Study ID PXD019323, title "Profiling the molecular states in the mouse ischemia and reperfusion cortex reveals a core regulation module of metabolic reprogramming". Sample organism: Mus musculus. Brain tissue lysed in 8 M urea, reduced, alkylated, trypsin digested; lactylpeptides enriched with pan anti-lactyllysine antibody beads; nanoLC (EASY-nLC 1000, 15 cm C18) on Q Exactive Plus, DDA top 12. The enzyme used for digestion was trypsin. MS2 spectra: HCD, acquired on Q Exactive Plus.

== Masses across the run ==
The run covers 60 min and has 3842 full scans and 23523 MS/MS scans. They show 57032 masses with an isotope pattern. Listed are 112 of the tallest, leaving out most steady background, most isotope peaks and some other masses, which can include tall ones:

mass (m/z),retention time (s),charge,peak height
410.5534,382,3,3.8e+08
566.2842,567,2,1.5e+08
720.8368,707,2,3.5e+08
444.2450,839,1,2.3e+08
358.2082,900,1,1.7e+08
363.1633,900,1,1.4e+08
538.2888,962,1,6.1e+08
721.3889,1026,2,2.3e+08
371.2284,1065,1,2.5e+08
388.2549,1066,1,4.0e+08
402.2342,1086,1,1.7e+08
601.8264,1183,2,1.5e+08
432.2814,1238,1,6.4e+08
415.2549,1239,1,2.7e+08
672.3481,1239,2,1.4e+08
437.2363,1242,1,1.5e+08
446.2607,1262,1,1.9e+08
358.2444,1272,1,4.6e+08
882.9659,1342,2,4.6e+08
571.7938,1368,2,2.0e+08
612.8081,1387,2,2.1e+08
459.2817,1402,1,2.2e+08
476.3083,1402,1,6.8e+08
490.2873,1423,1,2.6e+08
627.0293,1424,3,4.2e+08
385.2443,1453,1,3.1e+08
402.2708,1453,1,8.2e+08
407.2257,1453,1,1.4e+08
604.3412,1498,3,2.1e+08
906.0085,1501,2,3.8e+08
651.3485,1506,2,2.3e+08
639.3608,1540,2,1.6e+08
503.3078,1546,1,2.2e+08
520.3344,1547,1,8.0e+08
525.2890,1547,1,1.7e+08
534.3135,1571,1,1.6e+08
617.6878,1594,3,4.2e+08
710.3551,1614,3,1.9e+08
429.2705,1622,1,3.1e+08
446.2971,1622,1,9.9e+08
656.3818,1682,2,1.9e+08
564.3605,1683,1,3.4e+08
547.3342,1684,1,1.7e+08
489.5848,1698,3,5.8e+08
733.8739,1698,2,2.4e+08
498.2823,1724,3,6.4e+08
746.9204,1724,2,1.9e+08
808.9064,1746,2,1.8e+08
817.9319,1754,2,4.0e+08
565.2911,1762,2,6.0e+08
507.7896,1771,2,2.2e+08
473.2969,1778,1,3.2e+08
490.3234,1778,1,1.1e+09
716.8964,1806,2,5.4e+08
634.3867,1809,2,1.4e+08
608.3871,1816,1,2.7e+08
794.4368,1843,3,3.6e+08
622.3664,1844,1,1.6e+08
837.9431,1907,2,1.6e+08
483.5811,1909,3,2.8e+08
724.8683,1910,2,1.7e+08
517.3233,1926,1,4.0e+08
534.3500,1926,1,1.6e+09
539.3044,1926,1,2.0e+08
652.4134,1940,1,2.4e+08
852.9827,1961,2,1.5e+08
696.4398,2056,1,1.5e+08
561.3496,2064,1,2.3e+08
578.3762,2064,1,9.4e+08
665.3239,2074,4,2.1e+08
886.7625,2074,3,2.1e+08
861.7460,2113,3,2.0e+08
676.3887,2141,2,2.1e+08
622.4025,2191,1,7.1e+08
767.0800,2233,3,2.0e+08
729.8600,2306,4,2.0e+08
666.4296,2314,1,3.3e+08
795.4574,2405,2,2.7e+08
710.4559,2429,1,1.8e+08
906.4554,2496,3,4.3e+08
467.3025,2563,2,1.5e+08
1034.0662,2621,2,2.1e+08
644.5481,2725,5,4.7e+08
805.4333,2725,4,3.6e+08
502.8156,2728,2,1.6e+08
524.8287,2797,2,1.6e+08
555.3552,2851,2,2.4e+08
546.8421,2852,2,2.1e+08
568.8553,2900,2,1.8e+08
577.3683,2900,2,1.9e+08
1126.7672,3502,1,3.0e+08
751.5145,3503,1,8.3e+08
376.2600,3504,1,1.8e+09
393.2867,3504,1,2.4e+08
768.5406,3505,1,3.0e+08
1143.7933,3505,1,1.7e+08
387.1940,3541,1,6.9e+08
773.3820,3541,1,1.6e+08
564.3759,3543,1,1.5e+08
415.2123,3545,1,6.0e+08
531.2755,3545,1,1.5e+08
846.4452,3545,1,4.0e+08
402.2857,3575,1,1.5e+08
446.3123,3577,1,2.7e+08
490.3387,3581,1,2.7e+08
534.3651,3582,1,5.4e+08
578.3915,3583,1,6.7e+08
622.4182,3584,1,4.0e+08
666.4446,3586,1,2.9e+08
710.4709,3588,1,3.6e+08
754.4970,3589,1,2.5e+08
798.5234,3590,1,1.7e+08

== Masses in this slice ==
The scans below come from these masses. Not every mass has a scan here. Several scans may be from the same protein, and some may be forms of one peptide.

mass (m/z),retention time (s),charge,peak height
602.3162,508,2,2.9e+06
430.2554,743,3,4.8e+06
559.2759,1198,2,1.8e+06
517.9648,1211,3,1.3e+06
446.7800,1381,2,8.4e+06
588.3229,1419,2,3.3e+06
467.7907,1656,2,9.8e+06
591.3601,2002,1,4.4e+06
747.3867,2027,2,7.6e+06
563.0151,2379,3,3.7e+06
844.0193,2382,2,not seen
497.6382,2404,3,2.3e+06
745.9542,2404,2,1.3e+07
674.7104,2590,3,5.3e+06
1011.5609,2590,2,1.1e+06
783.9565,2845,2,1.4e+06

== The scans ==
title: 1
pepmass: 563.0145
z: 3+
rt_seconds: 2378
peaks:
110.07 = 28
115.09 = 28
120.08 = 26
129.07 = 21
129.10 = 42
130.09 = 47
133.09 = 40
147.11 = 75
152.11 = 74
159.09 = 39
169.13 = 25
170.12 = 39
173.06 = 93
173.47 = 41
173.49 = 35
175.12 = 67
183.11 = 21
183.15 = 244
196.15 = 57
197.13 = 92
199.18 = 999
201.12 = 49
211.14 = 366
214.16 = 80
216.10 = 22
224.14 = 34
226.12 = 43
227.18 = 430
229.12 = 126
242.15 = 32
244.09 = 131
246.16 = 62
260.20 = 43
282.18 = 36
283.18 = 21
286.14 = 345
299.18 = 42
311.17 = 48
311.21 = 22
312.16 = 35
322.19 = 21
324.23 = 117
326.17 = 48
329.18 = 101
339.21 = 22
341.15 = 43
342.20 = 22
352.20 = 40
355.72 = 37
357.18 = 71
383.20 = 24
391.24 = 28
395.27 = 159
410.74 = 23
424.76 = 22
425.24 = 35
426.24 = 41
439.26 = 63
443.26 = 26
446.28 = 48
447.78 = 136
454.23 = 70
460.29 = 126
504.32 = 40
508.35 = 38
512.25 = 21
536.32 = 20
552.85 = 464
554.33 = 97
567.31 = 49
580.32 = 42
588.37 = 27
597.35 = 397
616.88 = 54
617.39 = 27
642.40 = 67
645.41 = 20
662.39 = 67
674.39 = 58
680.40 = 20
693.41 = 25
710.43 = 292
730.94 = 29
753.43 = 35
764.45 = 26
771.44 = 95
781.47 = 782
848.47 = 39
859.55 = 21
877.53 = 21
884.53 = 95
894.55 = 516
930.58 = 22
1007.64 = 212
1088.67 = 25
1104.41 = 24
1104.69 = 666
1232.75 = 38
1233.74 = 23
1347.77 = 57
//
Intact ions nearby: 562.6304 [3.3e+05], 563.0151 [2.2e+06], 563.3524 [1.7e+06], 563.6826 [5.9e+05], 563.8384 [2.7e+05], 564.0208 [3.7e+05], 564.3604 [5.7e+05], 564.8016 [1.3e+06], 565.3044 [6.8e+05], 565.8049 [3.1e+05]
Peptide candidates:
1. LLLDGAPLIAIHK(hib)AR, probability 90%
Ions assigned: 175.12 y1, 246.16 y2, 460.29 y3, 597.35 y4, 299.18 y4++, 710.43 y5, 355.72 y5++, 781.47 y6, 391.24 y6++, 894.55 y7, 447.78 y7++, 1007.64 y8, 504.32 y8++, 1104.69 y9, 552.85 y9++, 588.37 y10++, 1232.75 y11, 616.88 y11++, 1347.77 y12, 674.39 y12++, 730.94 y13++, 227.18 b2, 680.40 b7, 443.26 y3-NH3, 580.32 y4-NH3, 693.41 y5-NH3, 764.45 y6-NH3, 877.53 y7-NH3, 662.39 b7-H2O, 199.18 a2, 129.07 int(GA), 173.06 int(DG), 183.15 int(PL-CO), 201.12 int(LD-CO), 211.14 int(PL), 226.12 int(GAP), 229.12 int(LD), 244.09 int(DGA), 282.18 int(APL), 286.14 int(LDG), 322.19 int(AIH), 324.23 int(PLI), 339.21 int(GAPL), 341.15 int(DGAP), 342.20 int(LLD), 352.20 int(HK(hib)), 357.18 int(LDGA), 395.27 int(APLI), 508.35 int(PLIAI), 536.32 int(AIHK(hib)), 645.41 int(PLIAIH), 110.07 H immonium

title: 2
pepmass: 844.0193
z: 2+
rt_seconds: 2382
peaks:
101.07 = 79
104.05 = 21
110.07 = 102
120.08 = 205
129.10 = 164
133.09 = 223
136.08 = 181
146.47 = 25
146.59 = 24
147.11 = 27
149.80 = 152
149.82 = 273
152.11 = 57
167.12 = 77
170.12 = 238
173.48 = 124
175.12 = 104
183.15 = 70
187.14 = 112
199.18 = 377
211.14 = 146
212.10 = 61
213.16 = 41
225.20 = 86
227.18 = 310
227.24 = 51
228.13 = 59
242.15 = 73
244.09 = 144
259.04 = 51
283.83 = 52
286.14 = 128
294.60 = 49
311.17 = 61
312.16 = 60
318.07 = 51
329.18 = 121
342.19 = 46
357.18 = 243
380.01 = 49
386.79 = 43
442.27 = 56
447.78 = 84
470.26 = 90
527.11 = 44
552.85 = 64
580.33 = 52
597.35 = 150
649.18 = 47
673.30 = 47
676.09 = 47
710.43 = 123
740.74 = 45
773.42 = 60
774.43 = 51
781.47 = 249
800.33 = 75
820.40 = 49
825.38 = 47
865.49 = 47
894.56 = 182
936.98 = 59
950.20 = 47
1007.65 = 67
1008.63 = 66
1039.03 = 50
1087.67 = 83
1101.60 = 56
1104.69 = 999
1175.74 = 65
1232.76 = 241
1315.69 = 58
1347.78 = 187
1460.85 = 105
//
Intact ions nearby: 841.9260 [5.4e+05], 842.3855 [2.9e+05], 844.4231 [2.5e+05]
Same neutral mass as scan 1, in a different charge state and at about the same time. Recurring here: that scan's y6, y7, y7++, y8, y9, y9++, y11 and y12.
Peptide candidates:
1. LLLDGAPLIAIHK(hib)AR, probability 90%
Ions assigned: 175.12 y1, 597.35 y4, 710.43 y5, 781.47 y6, 894.56 y7, 447.78 y7++, 1007.65 y8, 1104.69 y9, 552.85 y9++, 1175.74 y10, 1232.76 y11, 1347.78 y12, 1460.85 y13, 227.18 b2, 580.33 y4-NH3, 1087.67 y9-NH3, 199.18 a2, 183.15 int(PL-CO), 211.14 int(PL), 244.09 int(DGA), 286.14 int(LDG), 357.18 int(LDGA), 110.07 H immonium

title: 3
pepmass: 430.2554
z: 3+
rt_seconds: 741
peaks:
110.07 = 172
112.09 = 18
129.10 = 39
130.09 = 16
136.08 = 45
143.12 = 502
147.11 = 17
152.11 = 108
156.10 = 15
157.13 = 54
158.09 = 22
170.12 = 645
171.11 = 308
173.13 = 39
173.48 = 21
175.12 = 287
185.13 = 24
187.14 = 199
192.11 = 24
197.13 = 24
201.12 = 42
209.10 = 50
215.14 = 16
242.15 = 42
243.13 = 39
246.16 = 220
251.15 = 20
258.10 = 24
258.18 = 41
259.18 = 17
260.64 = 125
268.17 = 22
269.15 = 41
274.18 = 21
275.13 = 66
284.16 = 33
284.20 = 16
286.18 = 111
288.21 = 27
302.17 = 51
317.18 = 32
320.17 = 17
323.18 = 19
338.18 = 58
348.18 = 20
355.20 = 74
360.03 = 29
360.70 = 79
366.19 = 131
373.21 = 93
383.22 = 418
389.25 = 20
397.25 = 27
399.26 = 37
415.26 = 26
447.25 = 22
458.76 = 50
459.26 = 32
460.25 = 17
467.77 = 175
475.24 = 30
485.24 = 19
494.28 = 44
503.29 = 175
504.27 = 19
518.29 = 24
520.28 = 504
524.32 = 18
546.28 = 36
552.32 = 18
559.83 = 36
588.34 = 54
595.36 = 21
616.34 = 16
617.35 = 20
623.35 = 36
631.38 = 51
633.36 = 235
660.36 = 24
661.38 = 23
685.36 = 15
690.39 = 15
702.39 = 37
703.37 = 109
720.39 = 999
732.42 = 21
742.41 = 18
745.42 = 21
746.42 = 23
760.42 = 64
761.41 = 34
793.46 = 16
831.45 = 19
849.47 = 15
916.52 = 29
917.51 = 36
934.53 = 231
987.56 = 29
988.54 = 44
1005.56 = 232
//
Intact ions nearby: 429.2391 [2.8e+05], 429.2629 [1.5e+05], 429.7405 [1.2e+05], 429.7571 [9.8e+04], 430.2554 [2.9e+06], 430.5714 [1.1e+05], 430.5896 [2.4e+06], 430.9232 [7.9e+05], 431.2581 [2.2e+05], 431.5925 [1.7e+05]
Peptide candidates:
1. LGLAK(hib)SIHHAR, probability 90%
Ions assigned: 175.12 y1, 246.16 y2, 383.22 y3, 192.11 y3++, 520.28 y4, 260.64 y4++, 633.36 y5, 317.18 y5++, 720.39 y6, 360.70 y6++, 934.53 y7, 467.77 y7++, 1005.56 y8, 559.83 y9++, 588.34 y10++, 171.11 b2, 284.20 b3, 158.09 y1-NH3, 366.19 y3-NH3, 616.34 y5-NH3, 702.39 y6-H2O, 703.37 y6-NH3, 916.52 y7-H2O, 917.51 y7-NH3, 458.76 y7-H2O++, 459.26 y7-NH3++, 987.56 y8-H2O, 988.54 y8-NH3, 494.28 y8-H2O++, 143.12 a2, 157.13 int(LA-CO), 173.13 int(SI-CO), 185.13 int(LA), 201.12 int(SI), 209.10 int(HA), 242.15 int(GLA), 251.15 int(IH), 258.18 int(AK(hib)-CO), 274.18 int(K(hib)S-CO), 275.13 int(HH), 284.16 int(K(hib)S-H2O), 286.18 int(AK(hib)), 302.17 int(K(hib)S), 320.17 int(SIH-H2O), 338.18 int(SIH), 355.20 int(AK(hib)S-H2O), 373.21 int(AK(hib)S), 397.25 int(K(hib)SI-H2O), 399.26 int(LAK(hib)), 415.26 int(K(hib)SI), 475.24 int(SIHH), 552.32 int(K(hib)SIH), 110.07 H immonium, 112.09 R-NH3 immonium

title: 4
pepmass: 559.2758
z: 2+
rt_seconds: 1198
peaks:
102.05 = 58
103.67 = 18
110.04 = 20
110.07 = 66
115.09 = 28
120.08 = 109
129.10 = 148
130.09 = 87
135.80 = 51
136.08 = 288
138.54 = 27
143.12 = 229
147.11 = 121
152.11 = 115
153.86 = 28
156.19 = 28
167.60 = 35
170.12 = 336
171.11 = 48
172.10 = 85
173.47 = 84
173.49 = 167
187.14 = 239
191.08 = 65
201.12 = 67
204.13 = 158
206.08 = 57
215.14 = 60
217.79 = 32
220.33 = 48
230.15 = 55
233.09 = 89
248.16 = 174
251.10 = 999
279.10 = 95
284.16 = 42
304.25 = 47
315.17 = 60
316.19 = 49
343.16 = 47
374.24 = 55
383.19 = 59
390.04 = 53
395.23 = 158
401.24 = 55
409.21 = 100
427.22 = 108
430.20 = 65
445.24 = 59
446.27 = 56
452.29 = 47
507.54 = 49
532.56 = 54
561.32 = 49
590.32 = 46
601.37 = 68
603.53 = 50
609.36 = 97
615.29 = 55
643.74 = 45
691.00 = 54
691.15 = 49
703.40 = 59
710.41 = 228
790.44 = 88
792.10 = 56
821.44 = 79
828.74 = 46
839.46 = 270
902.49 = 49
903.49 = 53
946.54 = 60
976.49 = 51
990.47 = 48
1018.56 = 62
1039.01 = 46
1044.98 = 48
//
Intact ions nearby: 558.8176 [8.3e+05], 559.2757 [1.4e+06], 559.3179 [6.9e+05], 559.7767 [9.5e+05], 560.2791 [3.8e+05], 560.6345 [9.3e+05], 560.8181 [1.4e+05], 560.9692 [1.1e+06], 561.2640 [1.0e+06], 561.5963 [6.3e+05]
Peptide candidates:
1. DYETK(hib)FTK, probability 90%
Ions assigned: 147.11 y1, 248.16 y2, 395.23 y3, 609.36 y4, 710.41 y5, 839.46 y6, 279.10 b2, 129.10 y1-H2O, 130.09 y1-NH3, 230.15 y2-H2O, 821.44 y6-H2O, 251.10 a2, 102.05 E immonium, 120.08 F immonium, 136.08 Y immonium

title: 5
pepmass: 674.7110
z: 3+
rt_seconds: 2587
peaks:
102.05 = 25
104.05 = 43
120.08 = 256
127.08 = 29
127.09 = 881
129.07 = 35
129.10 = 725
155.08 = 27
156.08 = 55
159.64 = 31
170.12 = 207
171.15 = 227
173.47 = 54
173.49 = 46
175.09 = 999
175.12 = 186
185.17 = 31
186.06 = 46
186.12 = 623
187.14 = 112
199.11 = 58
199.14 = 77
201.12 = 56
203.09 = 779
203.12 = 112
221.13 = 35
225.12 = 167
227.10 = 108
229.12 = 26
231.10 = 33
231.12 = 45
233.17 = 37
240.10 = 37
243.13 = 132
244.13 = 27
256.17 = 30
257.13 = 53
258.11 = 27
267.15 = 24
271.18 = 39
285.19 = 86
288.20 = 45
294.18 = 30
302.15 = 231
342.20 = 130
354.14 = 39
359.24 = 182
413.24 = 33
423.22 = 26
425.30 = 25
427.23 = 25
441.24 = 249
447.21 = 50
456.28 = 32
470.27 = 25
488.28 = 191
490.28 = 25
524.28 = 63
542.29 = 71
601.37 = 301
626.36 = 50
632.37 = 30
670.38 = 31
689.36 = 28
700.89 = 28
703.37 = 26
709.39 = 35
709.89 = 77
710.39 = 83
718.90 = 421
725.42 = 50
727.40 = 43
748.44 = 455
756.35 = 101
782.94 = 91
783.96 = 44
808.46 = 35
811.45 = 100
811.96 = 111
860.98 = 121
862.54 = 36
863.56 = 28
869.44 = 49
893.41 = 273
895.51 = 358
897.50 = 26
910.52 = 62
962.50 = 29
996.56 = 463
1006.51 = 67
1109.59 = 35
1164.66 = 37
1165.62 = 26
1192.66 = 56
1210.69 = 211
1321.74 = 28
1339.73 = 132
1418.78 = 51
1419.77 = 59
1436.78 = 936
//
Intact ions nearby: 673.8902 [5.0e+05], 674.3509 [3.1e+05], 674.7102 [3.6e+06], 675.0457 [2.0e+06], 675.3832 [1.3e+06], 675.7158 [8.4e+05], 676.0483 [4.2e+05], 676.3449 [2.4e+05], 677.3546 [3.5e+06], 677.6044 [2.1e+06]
Peptide candidates:
1. AMVVGKPEK(hib)TFFLEALR, probability 90%
Ions assigned: 175.12 y1, 288.20 y2, 359.24 y3, 488.28 y4, 601.37 y5, 748.44 y6, 895.51 y7, 996.56 y8, 1210.69 y9, 1339.73 y10, 1436.78 y11, 718.90 y11++, 782.94 y12++, 811.45 y13++, 860.98 y14++, 910.52 y15++, 203.09 b2, 302.15 b3, 342.20 b7++, 271.18 y2-NH3, 470.27 y4-H2O, 1418.78 y11-H2O, 1419.77 y11-NH3, 709.89 y11-H2O++, 1109.59 b10-H2O, 175.09 a2, 171.15 int(VV-CO), 186.12 int(GK), 199.11 int(PE-CO), 199.14 int(VV), 225.12 int(LE-H2O), 227.10 int(PE), 231.12 int(MV), 243.13 int(LE), 256.17 int(VVG), 285.19 int(VGK), 423.22 int(PEK(hib)-H2O), 441.24 int(PEK(hib)), 542.29 int(PEK(hib)T), 102.05 E immonium, 104.05 M immonium, 120.08 F immonium, 710.39 y11-H2O++ 13C, 811.96 y13++ 13C

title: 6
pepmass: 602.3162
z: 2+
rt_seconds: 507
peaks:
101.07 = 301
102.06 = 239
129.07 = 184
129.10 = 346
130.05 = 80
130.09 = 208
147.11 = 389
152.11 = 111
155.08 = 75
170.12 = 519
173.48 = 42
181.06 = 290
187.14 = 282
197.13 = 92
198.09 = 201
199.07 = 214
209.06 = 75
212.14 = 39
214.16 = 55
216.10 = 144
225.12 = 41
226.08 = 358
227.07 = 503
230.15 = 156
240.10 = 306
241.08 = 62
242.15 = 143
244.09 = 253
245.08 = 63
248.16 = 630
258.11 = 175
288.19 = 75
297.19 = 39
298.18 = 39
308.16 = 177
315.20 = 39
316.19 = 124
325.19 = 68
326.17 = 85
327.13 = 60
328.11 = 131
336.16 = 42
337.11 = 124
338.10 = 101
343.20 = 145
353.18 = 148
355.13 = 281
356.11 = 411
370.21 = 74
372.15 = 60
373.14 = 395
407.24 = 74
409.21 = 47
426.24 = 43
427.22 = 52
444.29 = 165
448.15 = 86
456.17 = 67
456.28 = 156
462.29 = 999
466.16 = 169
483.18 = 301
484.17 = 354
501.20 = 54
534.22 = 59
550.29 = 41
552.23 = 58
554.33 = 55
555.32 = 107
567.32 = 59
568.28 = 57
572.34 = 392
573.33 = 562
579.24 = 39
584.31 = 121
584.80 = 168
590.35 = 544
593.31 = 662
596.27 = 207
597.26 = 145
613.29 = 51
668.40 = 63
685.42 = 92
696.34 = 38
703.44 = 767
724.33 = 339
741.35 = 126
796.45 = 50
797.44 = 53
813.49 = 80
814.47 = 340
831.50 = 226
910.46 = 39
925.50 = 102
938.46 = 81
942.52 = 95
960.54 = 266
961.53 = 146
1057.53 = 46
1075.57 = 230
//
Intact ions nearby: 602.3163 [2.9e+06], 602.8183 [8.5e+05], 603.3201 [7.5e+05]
Peptide candidates:
1. QDEQLQK(hib)TK, probability 90%
Ions assigned: 147.11 y1, 248.16 y2, 462.29 y3, 590.35 y4, 703.44 y5, 831.50 y6, 960.54 y7, 1075.57 y8, 244.09 b2, 373.14 b3, 501.20 b4, 129.10 y1-H2O, 130.09 y1-NH3, 230.15 y2-H2O, 572.34 y4-H2O, 573.33 y4-NH3, 685.42 y5-H2O, 813.49 y6-H2O, 814.47 y6-NH3, 407.24 y6-H2O++, 942.52 y7-H2O, 226.08 b2-H2O, 227.07 b2-NH3, 355.13 b3-H2O, 356.11 b3-NH3, 483.18 b4-H2O, 484.17 b4-NH3, 596.27 b5-H2O, 724.33 b6-H2O, 938.46 b7-H2O, 101.07 a1, 216.10 a2, 593.31 prec-H2O++, 214.16 int(QL-CO), 240.10 int(EQ-H2O), 242.15 int(QL), 245.08 int(DE), 258.11 int(EQ), 288.19 int(K(hib)T-CO), 298.18 int(K(hib)T-H2O), 315.20 int(QK(hib)-CO), 316.19 int(K(hib)T), 343.20 int(QK(hib)), 370.21 int(QLQ), 456.28 int(LQK(hib)), 102.06 E immonium

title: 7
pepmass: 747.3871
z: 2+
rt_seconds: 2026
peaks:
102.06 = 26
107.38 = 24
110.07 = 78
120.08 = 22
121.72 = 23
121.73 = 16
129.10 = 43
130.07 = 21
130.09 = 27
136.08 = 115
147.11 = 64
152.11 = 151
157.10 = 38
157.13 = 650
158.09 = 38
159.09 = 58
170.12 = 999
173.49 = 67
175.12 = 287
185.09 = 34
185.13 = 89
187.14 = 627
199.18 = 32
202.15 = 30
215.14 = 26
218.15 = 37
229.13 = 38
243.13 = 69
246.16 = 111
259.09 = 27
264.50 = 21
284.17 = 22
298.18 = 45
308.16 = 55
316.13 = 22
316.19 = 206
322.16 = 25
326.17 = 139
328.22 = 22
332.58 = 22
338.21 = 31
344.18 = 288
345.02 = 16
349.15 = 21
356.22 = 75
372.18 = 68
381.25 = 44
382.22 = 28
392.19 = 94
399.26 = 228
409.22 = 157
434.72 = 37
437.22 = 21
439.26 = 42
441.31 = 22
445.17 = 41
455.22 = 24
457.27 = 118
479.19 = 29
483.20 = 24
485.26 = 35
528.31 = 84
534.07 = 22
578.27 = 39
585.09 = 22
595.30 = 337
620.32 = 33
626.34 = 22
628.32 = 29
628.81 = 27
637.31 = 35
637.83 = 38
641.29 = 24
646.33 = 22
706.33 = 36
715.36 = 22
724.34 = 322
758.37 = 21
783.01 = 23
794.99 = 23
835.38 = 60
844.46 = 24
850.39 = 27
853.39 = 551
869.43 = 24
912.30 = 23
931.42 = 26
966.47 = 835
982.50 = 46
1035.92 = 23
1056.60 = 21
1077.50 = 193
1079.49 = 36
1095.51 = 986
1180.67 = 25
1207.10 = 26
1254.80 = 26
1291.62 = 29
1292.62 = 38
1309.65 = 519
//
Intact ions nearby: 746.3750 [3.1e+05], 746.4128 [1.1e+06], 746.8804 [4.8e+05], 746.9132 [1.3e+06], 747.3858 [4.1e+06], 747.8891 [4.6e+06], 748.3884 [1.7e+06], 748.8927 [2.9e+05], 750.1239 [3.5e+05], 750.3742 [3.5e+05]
Peptide candidates:
1. AIK(hib)ELEEWYAR, probability 90%
Ions assigned: 175.12 y1, 246.16 y2, 409.22 y3, 595.30 y4, 724.34 y5, 853.39 y6, 966.47 y7, 1095.51 y8, 1309.65 y9, 185.13 b2, 399.26 b3, 528.31 b4, 158.09 y1-NH3, 229.13 y2-NH3, 392.19 y3-NH3, 578.27 y4-NH3, 706.33 y5-H2O, 835.38 y6-H2O, 1077.50 y8-H2O, 1292.62 y9-NH3, 646.33 y9-H2O++, 381.25 b3-H2O, 157.13 a2, 215.14 int(EL-CO), 243.13 int(EL), 259.09 int(EE), 316.13 int(EW), 316.19 int(K(hib)E-CO), 326.17 int(K(hib)E-H2O), 328.22 int(IK(hib)), 344.18 int(K(hib)E), 372.18 int(ELE), 439.26 int(IK(hib)E-H2O), 445.17 int(EEW), 457.27 int(IK(hib)E), 479.19 int(EWY), 102.06 E immonium, 136.08 Y immonium, 159.09 W immonium

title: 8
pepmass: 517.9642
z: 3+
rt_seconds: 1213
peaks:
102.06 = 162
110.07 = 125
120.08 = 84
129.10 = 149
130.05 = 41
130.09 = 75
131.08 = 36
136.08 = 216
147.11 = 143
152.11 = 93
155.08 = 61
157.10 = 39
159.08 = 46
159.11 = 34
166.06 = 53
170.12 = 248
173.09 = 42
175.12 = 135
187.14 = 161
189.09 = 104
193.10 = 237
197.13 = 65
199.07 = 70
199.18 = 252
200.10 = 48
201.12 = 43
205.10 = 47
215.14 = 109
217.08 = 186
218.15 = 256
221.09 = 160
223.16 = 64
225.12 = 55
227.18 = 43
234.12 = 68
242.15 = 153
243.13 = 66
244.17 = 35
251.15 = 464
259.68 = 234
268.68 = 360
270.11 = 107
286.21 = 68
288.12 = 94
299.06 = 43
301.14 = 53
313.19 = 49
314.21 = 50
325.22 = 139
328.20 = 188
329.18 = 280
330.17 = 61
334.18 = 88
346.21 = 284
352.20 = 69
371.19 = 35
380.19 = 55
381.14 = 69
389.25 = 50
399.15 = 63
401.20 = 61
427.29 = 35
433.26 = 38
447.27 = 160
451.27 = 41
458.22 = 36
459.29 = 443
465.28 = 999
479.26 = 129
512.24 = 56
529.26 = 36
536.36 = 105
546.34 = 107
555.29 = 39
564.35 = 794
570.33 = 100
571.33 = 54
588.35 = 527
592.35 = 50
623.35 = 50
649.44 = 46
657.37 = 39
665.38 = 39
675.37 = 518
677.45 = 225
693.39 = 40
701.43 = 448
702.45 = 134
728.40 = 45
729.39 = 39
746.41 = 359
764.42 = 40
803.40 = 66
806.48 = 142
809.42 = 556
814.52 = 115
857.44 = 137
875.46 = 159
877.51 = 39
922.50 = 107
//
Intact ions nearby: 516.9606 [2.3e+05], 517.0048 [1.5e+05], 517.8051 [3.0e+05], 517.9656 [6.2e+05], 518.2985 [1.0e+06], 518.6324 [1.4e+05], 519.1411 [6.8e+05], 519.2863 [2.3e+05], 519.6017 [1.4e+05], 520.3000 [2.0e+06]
Peptide candidates:
1. LHK(hib)VIEASEIQAK, probability 90%
Ions assigned: 147.11 y1, 218.15 y2, 346.21 y3, 459.29 y4, 675.37 y6, 746.41 y7, 875.46 y8, 251.15 b2, 465.28 b3, 564.35 b4, 806.48 b6, 129.10 y1-H2O, 130.09 y1-NH3, 201.12 y2-NH3, 328.20 y3-H2O, 329.18 y3-NH3, 570.33 y5-H2O, 728.40 y7-H2O, 729.39 y7-NH3, 857.44 y8-H2O, 447.27 b3-H2O, 546.34 b4-H2O, 223.16 a2, 131.08 int(AS-CO), 159.08 int(AS), 189.09 int(SE-CO), 199.07 int(SE-H2O), 200.10 int(QA), 215.14 int(IE-CO), 217.08 int(SE), 225.12 int(IE-H2O), 242.15 int(IQ), 243.13 int(IE), 270.11 int(EAS-H2O), 286.21 int(K(hib)V-CO), 288.12 int(EAS), 313.19 int(IQA), 314.21 int(K(hib)V), 330.17 int(SEI), 352.20 int(HK(hib)), 371.19 int(EIQ), 401.20 int(IEAS), 427.29 int(K(hib)VI), 451.27 int(HK(hib)V), 458.22 int(SEIQ), 102.06 E immonium, 110.07 H immonium

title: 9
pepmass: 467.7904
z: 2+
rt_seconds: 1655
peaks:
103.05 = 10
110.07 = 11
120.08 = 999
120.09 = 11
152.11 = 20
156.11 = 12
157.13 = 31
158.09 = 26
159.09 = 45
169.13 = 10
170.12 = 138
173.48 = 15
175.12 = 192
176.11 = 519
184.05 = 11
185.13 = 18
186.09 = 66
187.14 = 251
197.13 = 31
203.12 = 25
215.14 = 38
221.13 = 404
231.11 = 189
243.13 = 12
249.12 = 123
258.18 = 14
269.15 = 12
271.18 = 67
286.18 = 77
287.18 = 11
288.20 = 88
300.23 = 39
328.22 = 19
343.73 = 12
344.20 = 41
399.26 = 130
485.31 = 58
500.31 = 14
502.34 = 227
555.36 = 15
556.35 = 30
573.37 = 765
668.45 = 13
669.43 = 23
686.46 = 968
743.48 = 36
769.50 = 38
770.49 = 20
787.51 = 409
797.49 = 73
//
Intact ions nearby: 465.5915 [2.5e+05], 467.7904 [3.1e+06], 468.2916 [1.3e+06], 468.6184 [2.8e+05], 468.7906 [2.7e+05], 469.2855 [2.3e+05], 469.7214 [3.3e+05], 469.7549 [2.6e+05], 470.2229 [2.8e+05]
Peptide candidates:
1. FTLAK(hib)IR, probability 90%
Ions assigned: 175.12 y1, 288.20 y2, 502.34 y3, 573.37 y4, 686.46 y5, 343.73 y5++, 787.51 y6, 249.12 b2, 158.09 y1-NH3, 271.18 y2-NH3, 485.31 y3-NH3, 555.36 y4-H2O, 556.35 y4-NH3, 669.43 y5-NH3, 769.50 y6-H2O, 231.11 b2-H2O, 344.20 b3-H2O, 221.13 a2, 157.13 int(LA-CO), 185.13 int(LA), 187.14 int(TL-CO), 197.13 int(TL-H2O), 215.14 int(TL), 258.18 int(AK(hib)-CO), 286.18 int(AK(hib)), 300.23 int(K(hib)I-CO), 328.22 int(K(hib)I), 399.26 int(LAK(hib)), 500.31 int(TLAK(hib)), 120.08 F immonium

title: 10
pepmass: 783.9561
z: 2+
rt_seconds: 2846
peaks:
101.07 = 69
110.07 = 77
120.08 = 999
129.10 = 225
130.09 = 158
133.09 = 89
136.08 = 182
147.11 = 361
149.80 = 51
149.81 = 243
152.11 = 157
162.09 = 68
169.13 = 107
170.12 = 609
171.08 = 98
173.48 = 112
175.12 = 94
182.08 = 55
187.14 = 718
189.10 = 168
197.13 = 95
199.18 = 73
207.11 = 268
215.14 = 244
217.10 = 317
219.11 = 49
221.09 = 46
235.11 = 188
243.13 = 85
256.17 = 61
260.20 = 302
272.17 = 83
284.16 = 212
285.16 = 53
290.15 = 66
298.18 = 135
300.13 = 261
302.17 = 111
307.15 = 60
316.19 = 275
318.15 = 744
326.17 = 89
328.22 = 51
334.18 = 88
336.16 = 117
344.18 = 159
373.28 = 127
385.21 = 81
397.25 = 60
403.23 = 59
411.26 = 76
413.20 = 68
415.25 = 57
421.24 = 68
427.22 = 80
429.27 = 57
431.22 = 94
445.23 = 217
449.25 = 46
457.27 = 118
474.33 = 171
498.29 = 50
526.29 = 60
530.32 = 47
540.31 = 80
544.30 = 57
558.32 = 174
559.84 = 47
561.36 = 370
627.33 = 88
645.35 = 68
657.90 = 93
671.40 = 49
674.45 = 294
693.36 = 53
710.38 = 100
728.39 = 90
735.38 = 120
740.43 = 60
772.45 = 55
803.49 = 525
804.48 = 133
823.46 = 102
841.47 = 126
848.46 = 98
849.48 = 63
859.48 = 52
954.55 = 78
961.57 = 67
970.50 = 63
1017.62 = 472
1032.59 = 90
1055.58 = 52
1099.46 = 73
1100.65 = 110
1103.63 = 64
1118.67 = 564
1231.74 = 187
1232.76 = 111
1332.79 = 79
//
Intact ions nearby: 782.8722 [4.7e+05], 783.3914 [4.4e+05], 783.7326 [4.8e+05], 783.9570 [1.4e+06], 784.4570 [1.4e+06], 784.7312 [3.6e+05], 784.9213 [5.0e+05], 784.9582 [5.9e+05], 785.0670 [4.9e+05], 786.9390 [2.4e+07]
Peptide candidates:
1. FSTLTK(hib)ELSTLLK, probability 90%
Ions assigned: 147.11 y1, 260.20 y2, 373.28 y3, 474.33 y4, 561.36 y5, 674.45 y6, 803.49 y7, 1017.62 y8, 1118.67 y9, 559.84 y9++, 1231.74 y10, 1332.79 y11, 235.11 b2, 336.16 b3, 449.25 b4, 129.10 y1-H2O, 130.09 y1-NH3, 1100.65 y9-H2O, 657.90 y11-H2O++, 217.10 b2-H2O, 318.15 b3-H2O, 645.35 b11-H2O++, 207.11 a2, 421.24 a4, 187.14 int(TL-CO), 197.13 int(TL-H2O), 215.14 int(TL), 243.13 int(EL), 284.16 int(STL-H2O), 298.18 int(TK(hib)-H2O), 302.17 int(STL), 316.19 int(TK(hib)), 326.17 int(K(hib)E-H2O), 328.22 int(TLL), 344.18 int(K(hib)E), 411.26 int(LTK(hib)-H2O), 415.25 int(LSTL), 427.22 int(TK(hib)E-H2O), 429.27 int(LTK(hib)), 445.23 int(TK(hib)E), 457.27 int(K(hib)EL), 530.32 int(TLTK(hib)), 544.30 int(K(hib)ELS), 558.32 int(LTK(hib)E), 120.08 F immonium

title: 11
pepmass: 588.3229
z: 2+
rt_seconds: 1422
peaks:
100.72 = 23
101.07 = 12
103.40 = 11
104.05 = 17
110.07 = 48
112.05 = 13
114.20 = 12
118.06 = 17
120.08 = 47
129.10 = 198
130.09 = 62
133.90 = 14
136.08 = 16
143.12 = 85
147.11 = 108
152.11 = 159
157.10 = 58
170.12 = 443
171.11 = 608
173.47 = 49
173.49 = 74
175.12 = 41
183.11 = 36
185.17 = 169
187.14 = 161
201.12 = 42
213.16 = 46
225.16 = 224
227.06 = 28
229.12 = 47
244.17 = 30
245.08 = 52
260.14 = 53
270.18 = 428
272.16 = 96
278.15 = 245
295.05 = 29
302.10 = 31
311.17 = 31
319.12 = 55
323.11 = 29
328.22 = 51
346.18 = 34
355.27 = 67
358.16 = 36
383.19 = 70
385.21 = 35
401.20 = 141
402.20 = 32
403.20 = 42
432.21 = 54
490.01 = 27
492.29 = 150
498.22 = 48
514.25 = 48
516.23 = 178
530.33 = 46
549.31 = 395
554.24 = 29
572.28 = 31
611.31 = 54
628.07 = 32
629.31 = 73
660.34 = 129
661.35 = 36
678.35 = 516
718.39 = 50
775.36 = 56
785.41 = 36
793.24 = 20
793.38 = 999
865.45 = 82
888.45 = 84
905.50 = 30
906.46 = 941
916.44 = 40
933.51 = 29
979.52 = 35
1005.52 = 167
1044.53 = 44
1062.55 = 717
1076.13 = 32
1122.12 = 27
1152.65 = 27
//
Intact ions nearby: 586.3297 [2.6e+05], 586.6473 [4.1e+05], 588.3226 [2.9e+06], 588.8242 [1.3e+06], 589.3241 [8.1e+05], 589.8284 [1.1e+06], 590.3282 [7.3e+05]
Peptide candidates:
1. IGVLDEGK(hib)MK, probability 90%
Ions assigned: 147.11 y1, 278.15 y2, 492.29 y3, 549.31 y4, 678.35 y5, 793.38 y6, 906.46 y7, 1005.52 y8, 1062.55 y9, 171.11 b2, 270.18 b3, 129.10 y1-H2O, 130.09 y1-NH3, 260.14 y2-H2O, 660.34 y5-H2O, 775.36 y6-H2O, 888.45 y7-H2O, 1044.53 y9-H2O, 143.12 a2, 157.10 int(GV), 185.17 int(VL-CO), 201.12 int(LD-CO), 213.16 int(VL), 229.12 int(LD), 244.17 int(GK(hib)-CO), 245.08 int(DE), 272.16 int(GK(hib)), 302.10 int(DEG), 346.18 int(K(hib)M), 358.16 int(LDE), 383.19 int(EGK(hib)-H2O), 401.20 int(EGK(hib)), 403.20 int(GK(hib)M), 516.23 int(DEGK(hib)), 104.05 M immonium

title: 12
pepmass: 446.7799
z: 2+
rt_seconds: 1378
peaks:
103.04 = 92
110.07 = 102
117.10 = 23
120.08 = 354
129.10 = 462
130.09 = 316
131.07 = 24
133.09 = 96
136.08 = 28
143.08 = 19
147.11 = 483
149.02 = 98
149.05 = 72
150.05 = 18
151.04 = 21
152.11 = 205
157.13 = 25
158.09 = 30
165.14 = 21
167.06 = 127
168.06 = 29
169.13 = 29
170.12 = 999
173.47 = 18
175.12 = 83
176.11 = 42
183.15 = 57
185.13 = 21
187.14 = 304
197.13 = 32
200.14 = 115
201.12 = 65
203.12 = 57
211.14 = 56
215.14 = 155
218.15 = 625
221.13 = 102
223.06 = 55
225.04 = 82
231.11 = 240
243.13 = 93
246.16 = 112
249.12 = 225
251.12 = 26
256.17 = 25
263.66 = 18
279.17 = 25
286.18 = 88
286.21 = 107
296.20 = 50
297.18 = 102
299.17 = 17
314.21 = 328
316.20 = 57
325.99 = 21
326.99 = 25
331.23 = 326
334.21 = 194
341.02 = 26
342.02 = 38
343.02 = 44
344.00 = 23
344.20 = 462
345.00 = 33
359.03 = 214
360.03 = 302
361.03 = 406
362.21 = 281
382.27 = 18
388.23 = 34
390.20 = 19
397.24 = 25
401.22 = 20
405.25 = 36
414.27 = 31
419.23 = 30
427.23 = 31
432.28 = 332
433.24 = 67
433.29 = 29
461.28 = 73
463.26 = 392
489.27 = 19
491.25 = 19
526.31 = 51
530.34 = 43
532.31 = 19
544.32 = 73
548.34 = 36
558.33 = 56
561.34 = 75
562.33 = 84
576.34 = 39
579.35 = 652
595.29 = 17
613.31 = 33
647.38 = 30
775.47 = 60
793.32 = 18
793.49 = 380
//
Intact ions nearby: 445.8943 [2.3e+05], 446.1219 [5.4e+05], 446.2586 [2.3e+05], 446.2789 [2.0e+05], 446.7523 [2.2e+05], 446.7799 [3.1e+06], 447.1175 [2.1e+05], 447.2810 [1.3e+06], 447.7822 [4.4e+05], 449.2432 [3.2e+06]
Peptide candidates:
1. VK(hib)FTLAK, probability 90%
Ions assigned: 147.11 y1, 218.15 y2, 331.23 y3, 432.28 y4, 579.35 y5, 793.49 y6, 397.24 y6++, 314.21 b2, 461.28 b3, 562.33 b4, 129.10 y1-H2O, 130.09 y1-NH3, 200.14 y2-H2O, 201.12 y2-NH3, 414.27 y4-H2O, 561.34 y5-H2O, 775.47 y6-H2O, 296.20 b2-H2O, 297.18 b2-NH3, 544.32 b4-H2O, 286.21 a2, 286.18 int(TLA), 344.20 int(FTL-H2O), 362.21 int(FTL), 433.24 int(FTLA), 463.26 int(K(hib)FT), 120.08 F immonium

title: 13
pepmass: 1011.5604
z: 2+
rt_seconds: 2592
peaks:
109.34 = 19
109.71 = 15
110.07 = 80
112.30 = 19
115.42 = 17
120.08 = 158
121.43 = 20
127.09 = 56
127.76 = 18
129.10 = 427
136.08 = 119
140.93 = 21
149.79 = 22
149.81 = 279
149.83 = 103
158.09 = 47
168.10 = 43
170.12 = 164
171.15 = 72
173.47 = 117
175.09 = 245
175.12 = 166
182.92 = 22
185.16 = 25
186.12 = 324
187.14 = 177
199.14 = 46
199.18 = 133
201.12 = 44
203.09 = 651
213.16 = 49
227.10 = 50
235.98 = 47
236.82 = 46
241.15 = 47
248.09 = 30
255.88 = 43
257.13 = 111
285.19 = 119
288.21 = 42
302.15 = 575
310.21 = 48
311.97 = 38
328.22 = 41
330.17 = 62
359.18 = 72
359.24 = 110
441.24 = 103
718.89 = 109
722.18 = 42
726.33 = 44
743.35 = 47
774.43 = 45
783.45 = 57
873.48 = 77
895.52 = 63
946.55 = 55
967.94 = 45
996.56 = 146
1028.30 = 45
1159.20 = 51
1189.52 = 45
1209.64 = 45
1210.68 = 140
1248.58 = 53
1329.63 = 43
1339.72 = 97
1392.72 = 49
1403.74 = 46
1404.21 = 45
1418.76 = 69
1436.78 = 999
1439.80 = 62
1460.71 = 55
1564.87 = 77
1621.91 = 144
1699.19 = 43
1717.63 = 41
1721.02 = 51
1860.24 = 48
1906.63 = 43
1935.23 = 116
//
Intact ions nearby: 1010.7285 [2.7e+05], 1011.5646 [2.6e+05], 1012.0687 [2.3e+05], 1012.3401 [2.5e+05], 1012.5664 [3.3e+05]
The same neutral mass as scan 5, at another charge and at about the same time. Recurring here: that scan's y2, y3, y7, y8, y9, y10, y11 and y11++.
Peptide candidates:
1. AMVVGKPEK(hib)TFFLEALR, probability 90%
Ions assigned: 175.12 y1, 288.21 y2, 359.24 y3, 895.52 y7, 996.56 y8, 1210.68 y9, 1339.72 y10, 1436.78 y11, 718.89 y11++, 1564.87 y12, 1621.91 y13, 203.09 b2, 302.15 b3, 158.09 y1-NH3, 1418.76 y11-H2O, 774.43 y12-NH3++, 1403.74 b12-H2O, 175.09 a2, 171.15 int(VV-CO), 186.12 int(GK), 199.14 int(VV), 227.10 int(PE), 285.19 int(VGK), 441.24 int(PEK(hib)), 120.08 F immonium

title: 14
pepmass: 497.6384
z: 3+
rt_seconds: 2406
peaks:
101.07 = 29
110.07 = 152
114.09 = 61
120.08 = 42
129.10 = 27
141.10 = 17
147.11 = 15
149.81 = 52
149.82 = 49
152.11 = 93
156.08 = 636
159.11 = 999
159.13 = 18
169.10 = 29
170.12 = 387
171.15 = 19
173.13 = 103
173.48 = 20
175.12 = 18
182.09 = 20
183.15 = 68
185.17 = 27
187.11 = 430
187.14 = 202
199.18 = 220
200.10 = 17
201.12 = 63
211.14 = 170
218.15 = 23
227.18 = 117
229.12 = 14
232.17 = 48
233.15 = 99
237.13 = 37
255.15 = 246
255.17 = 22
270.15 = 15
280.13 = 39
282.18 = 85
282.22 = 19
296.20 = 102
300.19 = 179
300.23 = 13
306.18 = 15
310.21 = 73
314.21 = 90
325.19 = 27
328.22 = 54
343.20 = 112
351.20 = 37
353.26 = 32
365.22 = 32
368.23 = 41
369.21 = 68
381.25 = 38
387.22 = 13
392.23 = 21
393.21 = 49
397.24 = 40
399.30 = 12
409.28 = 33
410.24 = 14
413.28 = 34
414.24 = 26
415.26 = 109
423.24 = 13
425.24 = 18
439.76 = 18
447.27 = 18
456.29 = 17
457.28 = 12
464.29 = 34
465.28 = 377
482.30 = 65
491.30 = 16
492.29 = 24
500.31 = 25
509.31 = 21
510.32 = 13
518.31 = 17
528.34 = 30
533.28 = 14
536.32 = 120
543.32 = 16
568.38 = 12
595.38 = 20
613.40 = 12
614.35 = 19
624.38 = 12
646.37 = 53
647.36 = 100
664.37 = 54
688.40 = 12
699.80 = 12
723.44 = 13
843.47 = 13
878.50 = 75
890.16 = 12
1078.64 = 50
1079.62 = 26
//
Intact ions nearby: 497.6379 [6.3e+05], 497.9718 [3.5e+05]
Peptide candidates:
1. SVLISLK(hib)QAPLVH, probability 90%
Ions assigned: 156.08 y1, 255.15 y2, 368.23 y3, 465.28 y4, 233.15 y4++, 536.32 y5, 439.76 y7++, 1078.64 y9, 187.11 b2, 300.19 b3, 413.28 b4, 500.31 b5, 613.40 b6, 237.13 y2-H2O, 447.27 y4-H2O, 647.36 y6-NH3, 169.10 b2-H2O, 282.18 b3-H2O, 482.30 b5-H2O, 595.38 b6-H2O, 159.11 a2, 173.13 int(IS-CO), 183.15 int(PL-CO), 199.18 int(LI-CO), 200.10 int(QA), 201.12 int(IS), 211.14 int(PL), 227.18 int(LI), 296.20 int(LIS-H2O), 300.23 int(LK(hib)-CO), 310.21 int(PLV), 314.21 int(LIS), 328.22 int(LK(hib)), 343.20 int(K(hib)Q), 381.25 int(APLV), 397.24 int(SLK(hib)-H2O), 410.24 int(QAPL), 414.24 int(K(hib)QA), 415.26 int(SLK(hib)), 456.29 int(LK(hib)Q), 528.34 int(ISLK(hib)), 543.32 int(SLK(hib)Q), 101.07 Q immonium, 110.07 H immonium

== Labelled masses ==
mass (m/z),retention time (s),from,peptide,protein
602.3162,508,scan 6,QDEQLQK(hib)TK,Clta
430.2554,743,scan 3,LGLAK(hib)SIHHAR,Rps9
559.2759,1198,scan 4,DYETK(hib)FTK,Asap1
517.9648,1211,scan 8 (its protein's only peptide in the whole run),LHK(hib)VIEASEIQAK,Selenbp2 (or a close relative) (rests on one peptide)
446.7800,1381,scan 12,VK(hib)FTLAK,Rps9
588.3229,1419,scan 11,IGVLDEGK(hib)MK,Rps9
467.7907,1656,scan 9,FTLAK(hib)IR,Rps9
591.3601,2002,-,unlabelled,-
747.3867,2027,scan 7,AIK(hib)ELEEWYAR,Clta
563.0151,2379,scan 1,LLLDGAPLIAIHK(hib)AR,Hdhd2
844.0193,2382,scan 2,LLLDGAPLIAIHK(hib)AR,Hdhd2
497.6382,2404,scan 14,SVLISLK(hib)QAPLVH,Clta
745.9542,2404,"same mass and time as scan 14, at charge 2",SVLISLK(hib)QAPLVH,Clta
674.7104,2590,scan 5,AMVVGKPEK(hib)TFFLEALR,Hdhd2
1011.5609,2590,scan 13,AMVVGKPEK(hib)TFFLEALR,Hdhd2
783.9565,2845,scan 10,FSTLTK(hib)ELSTLLK,Asap1

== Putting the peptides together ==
- Scans 1, 2, 5 and 13: 2 peptides of Haloacid dehalogenase-like hydrolase domain-containing protein 2 (Hdhd2, Q3UGR5). These scans cover residues 133-147 and 174-190 of its 259 residues.
- Scans 3, 9, 11 and 12: 4 peptides of Small ribosomal subunit protein uS4 (Rps9, Q6ZWN5). These scans cover residues 46-54, 84-93 and 117-127 of its 194 residues.
- Scans 4 and 10: 2 peptides of Arf-GAP with SH3 domain, ANK repeat and PH domain-containing protein 1 (Asap1, Q9QWY8). These scans cover residues 121-133 and 172-179 of its 1147 residues.
- Scans 6, 7 and 14: 3 peptides of Clathrin light chain A (Clta, O08585). These scans cover residues 138-157 and 223-235 of its 235 residues.